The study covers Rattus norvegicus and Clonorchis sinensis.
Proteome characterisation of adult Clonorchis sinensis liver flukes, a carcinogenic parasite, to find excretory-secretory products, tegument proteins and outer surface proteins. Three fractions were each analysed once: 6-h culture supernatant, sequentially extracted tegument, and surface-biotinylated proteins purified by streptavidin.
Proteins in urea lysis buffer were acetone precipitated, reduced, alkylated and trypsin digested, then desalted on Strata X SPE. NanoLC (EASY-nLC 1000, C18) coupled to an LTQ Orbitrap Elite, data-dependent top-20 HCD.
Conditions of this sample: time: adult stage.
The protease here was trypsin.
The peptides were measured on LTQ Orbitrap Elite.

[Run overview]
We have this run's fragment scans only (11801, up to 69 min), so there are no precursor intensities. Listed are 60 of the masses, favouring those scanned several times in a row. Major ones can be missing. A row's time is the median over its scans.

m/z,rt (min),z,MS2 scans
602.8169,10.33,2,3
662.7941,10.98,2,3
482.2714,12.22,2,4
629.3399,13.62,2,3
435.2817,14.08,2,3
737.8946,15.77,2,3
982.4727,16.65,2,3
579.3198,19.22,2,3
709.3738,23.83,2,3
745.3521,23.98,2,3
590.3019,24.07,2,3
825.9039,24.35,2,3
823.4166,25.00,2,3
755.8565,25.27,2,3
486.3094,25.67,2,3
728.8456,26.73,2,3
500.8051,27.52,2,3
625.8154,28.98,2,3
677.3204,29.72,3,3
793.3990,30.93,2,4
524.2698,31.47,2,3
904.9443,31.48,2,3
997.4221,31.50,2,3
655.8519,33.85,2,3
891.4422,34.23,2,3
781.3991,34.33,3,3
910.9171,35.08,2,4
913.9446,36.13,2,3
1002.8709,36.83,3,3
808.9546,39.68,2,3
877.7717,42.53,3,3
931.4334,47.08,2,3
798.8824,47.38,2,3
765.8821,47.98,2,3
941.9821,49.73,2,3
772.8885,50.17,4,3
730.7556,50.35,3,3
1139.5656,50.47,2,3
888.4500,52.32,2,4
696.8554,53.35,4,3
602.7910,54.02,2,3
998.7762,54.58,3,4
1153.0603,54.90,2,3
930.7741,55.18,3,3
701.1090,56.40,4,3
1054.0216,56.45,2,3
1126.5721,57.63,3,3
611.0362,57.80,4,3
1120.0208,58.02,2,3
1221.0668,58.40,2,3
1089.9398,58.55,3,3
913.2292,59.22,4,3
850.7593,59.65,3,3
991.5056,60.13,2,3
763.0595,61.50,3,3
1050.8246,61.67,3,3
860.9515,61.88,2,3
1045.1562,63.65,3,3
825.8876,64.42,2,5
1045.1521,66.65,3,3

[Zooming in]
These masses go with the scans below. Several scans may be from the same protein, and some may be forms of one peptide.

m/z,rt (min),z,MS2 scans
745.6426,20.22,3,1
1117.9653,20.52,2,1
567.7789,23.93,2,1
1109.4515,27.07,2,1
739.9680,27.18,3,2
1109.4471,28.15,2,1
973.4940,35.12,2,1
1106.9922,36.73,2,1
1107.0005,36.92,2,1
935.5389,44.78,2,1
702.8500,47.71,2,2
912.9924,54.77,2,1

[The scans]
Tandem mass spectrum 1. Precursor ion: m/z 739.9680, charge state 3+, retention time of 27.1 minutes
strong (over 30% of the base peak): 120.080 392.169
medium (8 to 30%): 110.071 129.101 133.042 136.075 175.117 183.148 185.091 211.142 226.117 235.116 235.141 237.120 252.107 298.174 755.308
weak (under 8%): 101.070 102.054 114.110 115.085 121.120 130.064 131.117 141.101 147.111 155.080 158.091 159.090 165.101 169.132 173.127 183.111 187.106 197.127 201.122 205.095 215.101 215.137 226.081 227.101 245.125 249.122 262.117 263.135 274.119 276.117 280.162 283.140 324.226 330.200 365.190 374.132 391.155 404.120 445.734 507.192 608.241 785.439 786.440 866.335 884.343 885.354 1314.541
Fragment assignments: 101.070 is imm Q, 102.054 is imm E, 120.080 is imm F, 133.042 is imm C(cam), 158.091 is y1-NH3, 175.117 is y1, 283.140 is int PQG, 374.132 is b3, 392.169 is y3, 404.120 is int C[+57.0215]QD, 507.192 is y4, 608.241 is y5, 755.308 is y6, 866.335 is y7-H2O, 884.343 is y7
Top candidate: [-17.0265]-QDFC[+57.0215]QDKPQGFEFTDGC[+57.0215]R
Estimated confidence: 0.90
Protein: Uncharacterized protein (CSKR_104853, A0A8T1M0C6)

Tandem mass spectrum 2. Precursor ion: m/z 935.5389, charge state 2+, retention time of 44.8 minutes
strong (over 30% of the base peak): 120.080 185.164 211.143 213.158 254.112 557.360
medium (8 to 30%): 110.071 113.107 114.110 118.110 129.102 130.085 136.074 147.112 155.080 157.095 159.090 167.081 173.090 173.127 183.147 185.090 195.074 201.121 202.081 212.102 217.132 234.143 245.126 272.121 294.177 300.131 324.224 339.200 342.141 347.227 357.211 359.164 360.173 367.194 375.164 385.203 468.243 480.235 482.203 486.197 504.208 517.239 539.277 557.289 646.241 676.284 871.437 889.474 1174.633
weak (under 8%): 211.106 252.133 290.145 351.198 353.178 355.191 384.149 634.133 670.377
Fragment assignments: 129.102 is y1-H2O, 130.085 is y1-NH3, 147.112 is y1, 185.164 is a2, 213.158 is b2, 234.143 is y2, 254.112 is int PSS-H2O, 272.121 is int PSS, 324.224 is int PLL, 347.227 is y3, 385.203 is int PSSL, 557.289 is int PSSLTA, 557.360 is y5, 889.474 is y8, 1174.633 is y11
Top candidate: LVVPSSLTAISNMPLLSK
Estimated confidence: 0.90
Protein: Aminopeptidase (CSKR_109622, A0A8T1MXS2)

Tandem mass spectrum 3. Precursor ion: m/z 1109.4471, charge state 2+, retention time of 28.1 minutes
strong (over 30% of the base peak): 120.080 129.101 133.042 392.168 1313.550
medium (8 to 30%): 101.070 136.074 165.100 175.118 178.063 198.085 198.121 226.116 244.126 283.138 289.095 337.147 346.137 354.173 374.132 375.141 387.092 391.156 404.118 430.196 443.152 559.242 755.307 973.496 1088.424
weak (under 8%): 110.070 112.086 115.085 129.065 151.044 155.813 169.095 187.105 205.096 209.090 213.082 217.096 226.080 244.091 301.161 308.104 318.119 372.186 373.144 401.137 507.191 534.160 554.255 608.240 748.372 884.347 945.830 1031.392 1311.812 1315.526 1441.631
Same neutral mass as scan 1, in a different charge state. The peaks in common include that scan's b3, y1, y3, y4, y5, y6 and y7.
Fragment assignments: 101.070 is imm Q, 112.086 is imm R-NH3, 120.080 is imm F, 133.042 is imm C(cam), 175.118 is y1, 283.138 is int PQG, 318.119 is y2-NH3, 346.137 is a3, 372.186 is int QDK, 374.132 is b3, 375.141 is y3-NH3, 392.168 is y3, 404.118 is int C[+57.0215]QD, 507.191 is y4, 534.160 is b4, 608.240 is y5, 755.307 is y6, 884.347 is y7, 1313.550 is y11, 1441.631 is y12
Top candidate: [-17.0265]-QDFC[+57.0215]QDKPQGFEFTDGC[+57.0215]R
Estimated confidence: 0.99
Protein: Uncharacterized protein (CSKR_104853, A0A8T1M0C6)

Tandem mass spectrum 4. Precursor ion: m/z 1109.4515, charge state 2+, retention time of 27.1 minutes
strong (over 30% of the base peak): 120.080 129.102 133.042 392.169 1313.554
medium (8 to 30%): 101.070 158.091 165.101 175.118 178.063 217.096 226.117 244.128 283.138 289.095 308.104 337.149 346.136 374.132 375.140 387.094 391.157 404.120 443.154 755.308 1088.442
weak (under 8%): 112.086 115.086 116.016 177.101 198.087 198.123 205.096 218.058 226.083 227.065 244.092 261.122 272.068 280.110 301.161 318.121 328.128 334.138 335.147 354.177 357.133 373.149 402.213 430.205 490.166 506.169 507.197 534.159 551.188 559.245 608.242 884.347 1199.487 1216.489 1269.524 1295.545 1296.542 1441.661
Same neutral mass as scan 1, at another charge and at about the same time. The peaks in common include scan 1's b3, y1, y3, y4, y5, y6 and y7.
Fragment assignments: 101.070 is imm Q, 112.086 is imm R-NH3, 120.080 is imm F, 133.042 is imm C(cam), 158.091 is y1-NH3, 175.118 is y1, 177.101 is int GF-CO, 198.123 is int PQ-CO, 205.096 is int GF, 218.058 is int GC[+57.0215], 226.117 is int PQ, 227.065 is b2, 244.092 is int QD, 244.128 is int DK, 280.110 is int FC[+57.0215]-CO, 283.138 is int PQG, 289.095 is int C[+57.0215]Q, 308.104 is int FC[+57.0215], 318.121 is y2-NH3, 334.138 is int GFE, 335.147 is y2, 346.136 is a3, 374.132 is b3, 375.140 is y3-NH3, 392.169 is y3, 404.120 is int C[+57.0215]QD, 430.205 is int PQGF, 490.166 is y4-NH3, 506.169 is a4, 507.197 is y4, 534.159 is b4, 551.188 is int DFC[+57.0215]Q, 559.245 is int PQGFE, 608.242 is y5, 755.308 is y6, 884.347 is y7, 1088.442 is y9, 1199.487 is y10-NH3, 1216.489 is y10, 1295.545 is y11-H2O, 1296.542 is y11-NH3, 1313.554 is y11, 1441.661 is y12
Top candidate: [-17.0265]-QDFC[+57.0215]QDKPQGFEFTDGC[+57.0215]R
Estimated confidence: 0.99
Protein: Uncharacterized protein (CSKR_104853, A0A8T1M0C6)

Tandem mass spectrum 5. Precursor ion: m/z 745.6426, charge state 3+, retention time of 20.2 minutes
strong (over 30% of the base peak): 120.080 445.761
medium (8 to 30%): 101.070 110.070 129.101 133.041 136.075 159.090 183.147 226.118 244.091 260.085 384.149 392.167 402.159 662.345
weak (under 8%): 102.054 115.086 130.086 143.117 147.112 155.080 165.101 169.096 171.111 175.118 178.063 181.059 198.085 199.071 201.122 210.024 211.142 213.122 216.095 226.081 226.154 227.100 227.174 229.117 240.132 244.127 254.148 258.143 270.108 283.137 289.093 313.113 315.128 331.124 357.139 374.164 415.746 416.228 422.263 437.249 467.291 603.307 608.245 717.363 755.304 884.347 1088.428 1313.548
Compared with scan 4, this peptide measures about 17.02 Da heavier. Recurring here: that scan's y1, y3, y5, y6, y7, y9 and y11.
Fragment assignments: 101.070 is a1, 102.054 is imm E, 120.080 is imm F, 133.041 is imm C(cam), 175.118 is y1, 216.095 is a2, 226.081 is b2-H2O, 244.091 is b2, 283.137 is int PQG, 392.167 is y3, 608.245 is y5, 755.304 is y6, 884.347 is y7, 1088.428 is y9, 1313.548 is y11
Top candidate: QDFC[+57.0215]QDKPQGFEFTDGC[+57.0215]R
Estimated confidence: 0.90
Protein: Uncharacterized protein (CSKR_104853, A0A8T1M0C6)

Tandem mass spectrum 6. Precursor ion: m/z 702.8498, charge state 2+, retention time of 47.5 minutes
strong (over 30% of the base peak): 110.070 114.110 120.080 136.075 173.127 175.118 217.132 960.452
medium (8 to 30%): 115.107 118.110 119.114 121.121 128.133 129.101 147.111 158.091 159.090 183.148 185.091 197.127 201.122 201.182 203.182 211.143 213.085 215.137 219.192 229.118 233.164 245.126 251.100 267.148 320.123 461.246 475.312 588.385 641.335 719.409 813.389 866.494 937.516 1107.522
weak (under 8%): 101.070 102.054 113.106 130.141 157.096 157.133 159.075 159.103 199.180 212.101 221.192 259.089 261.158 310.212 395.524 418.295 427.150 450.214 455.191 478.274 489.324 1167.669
Fragment assignments: 120.080 is imm F, 136.075 is imm Y, 158.091 is y1-NH3, 173.127 is a2, 175.118 is y1, 201.122 is b2, 320.123 is int FGD, 461.246 is y4-NH3, 478.274 is y4, 641.335 is y5, 813.389 is y7, 960.452 is y8, 1107.522 is y9
Top candidate: SLPFFGDYFGVR
Estimated confidence: 0.99
Protein: Aminopeptidase (CSKR_109622, A0A8T1MXS2)

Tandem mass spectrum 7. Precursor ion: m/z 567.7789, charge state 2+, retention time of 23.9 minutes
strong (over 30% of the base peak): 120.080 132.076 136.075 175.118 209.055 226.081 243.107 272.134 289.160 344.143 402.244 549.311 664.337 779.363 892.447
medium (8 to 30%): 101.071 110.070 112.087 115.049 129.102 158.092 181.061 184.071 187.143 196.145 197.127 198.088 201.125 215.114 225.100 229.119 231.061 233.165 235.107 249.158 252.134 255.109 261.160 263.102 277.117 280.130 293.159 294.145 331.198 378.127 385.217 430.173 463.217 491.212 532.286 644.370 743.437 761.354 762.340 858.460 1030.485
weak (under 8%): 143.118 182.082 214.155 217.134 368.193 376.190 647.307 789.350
Fragment assignments: 101.071 is imm Q, 112.087 is imm R-NH3, 120.080 is imm F, 158.092 is y1-NH3, 175.118 is y1, 215.114 is a2, 225.100 is b2-H2O, 226.081 is b2-NH3, 229.119 is int ID, 231.061 is int DD, 233.165 is int FL-CO, 235.107 is int DF-CO, 243.107 is b2, 261.160 is int FL, 263.102 is int DF, 272.134 is y2-NH3, 289.160 is y2, 344.143 is int IDD, 378.127 is int DDF, 385.217 is y3-NH3, 402.244 is y3, 491.212 is int IDDF, 532.286 is y4-NH3, 549.311 is y4, 647.307 is y5-NH3, 664.337 is y5, 761.354 is y6-H2O, 762.340 is y6-NH3, 779.363 is y6, 892.447 is y7
Top candidate: NQIDDFLNR
Estimated confidence: 0.99
Protein: Tegument antigen (CSKR_100329, A0A8T1MJ79)

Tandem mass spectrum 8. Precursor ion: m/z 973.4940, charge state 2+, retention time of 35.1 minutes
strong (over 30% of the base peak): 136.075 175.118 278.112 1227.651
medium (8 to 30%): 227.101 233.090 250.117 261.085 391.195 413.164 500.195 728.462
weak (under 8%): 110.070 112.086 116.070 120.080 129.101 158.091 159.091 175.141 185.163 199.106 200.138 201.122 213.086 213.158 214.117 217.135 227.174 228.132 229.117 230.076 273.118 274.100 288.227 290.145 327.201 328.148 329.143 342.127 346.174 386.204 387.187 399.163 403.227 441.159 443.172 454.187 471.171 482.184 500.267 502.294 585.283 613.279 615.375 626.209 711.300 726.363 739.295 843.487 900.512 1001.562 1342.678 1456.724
Fragment assignments: 112.086 is imm R-NH3, 136.075 is imm Y, 158.091 is y1-NH3, 175.118 is y1, 185.163 is int IV-CO, 199.106 is int PE-CO, 200.138 is int NI-CO, 201.122 is int DL-CO, 213.086 is int DP, 213.158 is int IV, 214.117 is int VN, 227.101 is int PE, 227.174 is int LI, 228.132 is int NI, 229.117 is int DL, 230.076 is int ND, 250.117 is a2, 261.085 is b2-NH3, 273.118 is y2-NH3, 274.100 is int TGD, 278.112 is b2, 290.145 is y2, 327.201 is int NIV, 328.148 is int PET, 329.143 is int VND, 342.127 is int DPE, 386.204 is y3-NH3, 387.187 is int TGDL, 391.195 is b3, 403.227 is y3, 443.172 is int DPET, 500.195 is int PETGD, 502.294 is y4, 613.279 is int PETGDL, 615.375 is y5, 728.462 is y6, 843.487 is y7, 900.512 is y8, 1001.562 is y9, 1227.651 is y11, 1342.678 is y12, 1456.724 is y13
Top candidate: YNIVNDPETGDLIVLDR
Estimated confidence: 0.99
Protein: Uncharacterized protein (CSKR_112385, A0A8T1MWQ1)

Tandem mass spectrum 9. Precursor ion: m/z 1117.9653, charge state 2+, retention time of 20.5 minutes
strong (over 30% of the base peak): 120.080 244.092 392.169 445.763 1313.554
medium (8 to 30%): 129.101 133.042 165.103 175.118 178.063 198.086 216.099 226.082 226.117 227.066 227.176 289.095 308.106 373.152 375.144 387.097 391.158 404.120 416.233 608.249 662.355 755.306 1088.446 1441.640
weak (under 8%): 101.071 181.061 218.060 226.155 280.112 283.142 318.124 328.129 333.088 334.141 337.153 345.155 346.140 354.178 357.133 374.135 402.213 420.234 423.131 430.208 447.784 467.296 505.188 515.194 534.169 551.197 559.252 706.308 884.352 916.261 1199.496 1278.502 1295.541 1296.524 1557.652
Same neutral mass as scan 5, in a different charge state and at about the same time. Shared peaks include scan 5's b2, y1, y3, y5, y6, y7, y9 and y11.
Fragment assignments: 101.071 is a1, 120.080 is imm F, 133.042 is imm C(cam), 175.118 is y1, 216.099 is a2, 218.060 is int GC[+57.0215], 226.082 is b2-H2O, 226.117 is int PQ, 226.155 is int KP, 227.066 is b2-NH3, 244.092 is b2, 280.112 is int FC[+57.0215]-CO, 289.095 is int C[+57.0215]Q, 308.106 is int FC[+57.0215], 318.124 is y2-NH3, 334.141 is int GFE, 373.152 is b3-H2O, 374.135 is b3-NH3, 375.144 is y3-NH3, 391.158 is b3, 392.169 is y3, 404.120 is int C[+57.0215]QD, 423.131 is int DFC[+57.0215], 430.208 is int PQGF, 534.169 is b4-NH3, 551.197 is b4, 559.252 is int PQGFE, 608.249 is y5, 755.306 is y6, 884.352 is y7, 1088.446 is y9, 1295.541 is y11-H2O, 1296.524 is y11-NH3, 1313.554 is y11, 1441.640 is y12
Top candidate: QDFC[+57.0215]QDKPQGFEFTDGC[+57.0215]R
Estimated confidence: 0.99
Protein: Uncharacterized protein (CSKR_104853, A0A8T1M0C6)

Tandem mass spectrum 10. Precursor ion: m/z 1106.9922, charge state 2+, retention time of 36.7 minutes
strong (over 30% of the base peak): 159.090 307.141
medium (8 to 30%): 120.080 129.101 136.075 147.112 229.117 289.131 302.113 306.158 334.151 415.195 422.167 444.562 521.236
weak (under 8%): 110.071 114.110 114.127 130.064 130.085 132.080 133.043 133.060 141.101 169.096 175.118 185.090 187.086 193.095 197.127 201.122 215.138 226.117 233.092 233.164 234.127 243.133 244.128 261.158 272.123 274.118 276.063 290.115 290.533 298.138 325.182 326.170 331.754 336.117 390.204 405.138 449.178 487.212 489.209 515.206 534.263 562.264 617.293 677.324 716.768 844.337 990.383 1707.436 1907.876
Fragment assignments: 120.080 is imm F, 129.101 is y1-H2O, 130.085 is y1-NH3, 133.043 is imm C(cam), 147.112 is y1, 159.090 is imm W, 201.122 is a2, 215.138 is int LE-CO, 229.117 is b2, 233.164 is int FL-CO, 243.133 is int LE, 244.128 is int DK, 261.158 is int FL, 272.123 is int DGV, 274.118 is int DW-CO, 276.063 is int DC[+57.0215], 289.131 is y2-H2O, 290.115 is y2-NH3, 302.113 is int DW, 306.158 is int WF-CO, 307.141 is y2, 334.151 is int WF, 405.138 is y3-NH3, 415.195 is b3, 422.167 is y3, 449.178 is int DWF, 487.212 is int DKNE, 489.209 is int MDKN, 521.236 is y4, 562.264 is b4, 677.324 is y6
Top candidate: IDWFLEMDKNEDGVVDC[+57.0215]K
Estimated confidence: 0.90
Protein: Tegument antigen (CSKR_100329, A0A8T1MJ79)

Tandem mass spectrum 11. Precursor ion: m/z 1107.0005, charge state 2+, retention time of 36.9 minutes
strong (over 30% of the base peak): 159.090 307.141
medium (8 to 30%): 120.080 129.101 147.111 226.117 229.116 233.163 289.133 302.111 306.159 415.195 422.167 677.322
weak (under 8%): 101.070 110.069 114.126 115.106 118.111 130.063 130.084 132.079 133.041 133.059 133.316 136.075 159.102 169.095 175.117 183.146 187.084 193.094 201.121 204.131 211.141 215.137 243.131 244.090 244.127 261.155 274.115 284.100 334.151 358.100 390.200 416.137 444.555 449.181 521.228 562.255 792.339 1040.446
Same precursor as scan 10 and at about the same time. Shared peaks include scan 10's b2, b3, y1, y2, y3 and y6.
Fragment assignments: 120.080 is imm F, 129.101 is y1-H2O, 130.084 is y1-NH3, 133.041 is imm C(cam), 147.111 is y1, 159.090 is imm W, 201.121 is a2, 215.137 is int LE-CO, 229.116 is b2, 233.163 is int FL-CO, 243.131 is int LE, 244.090 is int NE, 244.127 is int DK, 261.155 is int FL, 274.115 is int DW-CO, 289.133 is y2-H2O, 302.111 is int DW, 306.159 is int WF-CO, 307.141 is y2, 334.151 is int WF, 390.200 is int FLE, 415.195 is b3, 416.137 is int NEDG, 422.167 is y3, 449.181 is int DWF, 677.322 is y6
Top candidate: IDWFLEMDKNEDGVVDC[+57.0215]K
Estimated confidence: 0.90
Protein: Tegument antigen (CSKR_100329, A0A8T1MJ79)

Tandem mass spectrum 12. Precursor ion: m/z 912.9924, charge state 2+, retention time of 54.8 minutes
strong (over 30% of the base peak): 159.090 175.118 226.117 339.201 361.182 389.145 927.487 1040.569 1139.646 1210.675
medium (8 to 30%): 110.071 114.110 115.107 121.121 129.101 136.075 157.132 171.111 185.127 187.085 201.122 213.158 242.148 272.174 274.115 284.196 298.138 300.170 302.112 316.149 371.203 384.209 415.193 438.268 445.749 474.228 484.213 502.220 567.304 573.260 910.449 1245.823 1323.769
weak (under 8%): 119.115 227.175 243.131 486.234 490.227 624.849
Fragment assignments: 157.132 is int LA-CO, 159.090 is imm W, 171.111 is int AV, 175.118 is y1, 185.127 is int LA, 201.122 is b2, 213.158 is int VL, 226.117 is int PQ, 242.148 is int QL, 272.174 is int WL-CO, 274.115 is int DW-CO, 284.196 is int LAV, 298.138 is b3-H2O, 300.170 is int WL, 302.112 is int DW, 316.149 is b3, 339.201 is int LPQ, 361.182 is y3, 389.145 is int SDW, 415.193 is int DWL, 438.268 is int VLPQ, 484.213 is b4-H2O, 486.234 is int DWLA, 490.227 is y4, 502.220 is b4, 910.449 is y8-NH3, 927.487 is y8, 1040.569 is y9, 1139.646 is y10, 1210.675 is y11, 1323.769 is y12
Top candidate: ISDWLAVLPQLVEGER
Estimated confidence: 0.99
Protein: Aminopeptidase (CSKR_109622, A0A8T1MXS2)

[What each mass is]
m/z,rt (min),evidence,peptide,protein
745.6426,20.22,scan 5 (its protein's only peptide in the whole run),QDFC[+57.0215]QDKPQGFEFTDGC[+57.0215]R,Uncharacterized protein (A0A8T1M0C6) (rests on one peptide)
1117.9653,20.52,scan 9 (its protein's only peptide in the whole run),QDFC[+57.0215]QDKPQGFEFTDGC[+57.0215]R,Uncharacterized protein (A0A8T1M0C6) (rests on one peptide)
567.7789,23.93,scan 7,NQIDDFLNR,Tegument antigen (A0A8T1MJ79)
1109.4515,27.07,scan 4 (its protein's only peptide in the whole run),[-17.0265]-QDFC[+57.0215]QDKPQGFEFTDGC[+57.0215]R,Uncharacterized protein (A0A8T1M0C6) (rests on one peptide)
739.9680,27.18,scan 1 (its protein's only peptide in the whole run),[-17.0265]-QDFC[+57.0215]QDKPQGFEFTDGC[+57.0215]R,Uncharacterized protein (A0A8T1M0C6) (rests on one peptide)
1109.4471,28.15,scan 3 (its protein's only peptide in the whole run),[-17.0265]-QDFC[+57.0215]QDKPQGFEFTDGC[+57.0215]R,Uncharacterized protein (A0A8T1M0C6) (rests on one peptide)
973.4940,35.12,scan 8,YNIVNDPETGDLIVLDR,Uncharacterized protein (A0A8T1MWQ1)
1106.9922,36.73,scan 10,IDWFLEMDKNEDGVVDC[+57.0215]K,Tegument antigen (A0A8T1MJ79)
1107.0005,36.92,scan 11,IDWFLEMDKNEDGVVDC[+57.0215]K,Tegument antigen (A0A8T1MJ79)
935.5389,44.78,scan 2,LVVPSSLTAISNMPLLSK,Aminopeptidase (A0A8T1MXS2)
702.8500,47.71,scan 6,SLPFFGDYFGVR,Aminopeptidase (A0A8T1MXS2)
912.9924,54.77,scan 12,ISDWLAVLPQLVEGER,Aminopeptidase (A0A8T1MXS2)

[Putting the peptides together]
- Scans 2, 6 and 12: 3 peptides of Aminopeptidase (CSKR_109622, A0A8T1MXS2). These scans cover residues 153-170, 238-249 and 593-608 of its 906 residues.
- Scans 7, 10 and 11: 2 peptides of Tegument antigen (CSKR_100329, A0A8T1MJ79). These scans cover residues 8-25 and 39-47 of its 184 residues.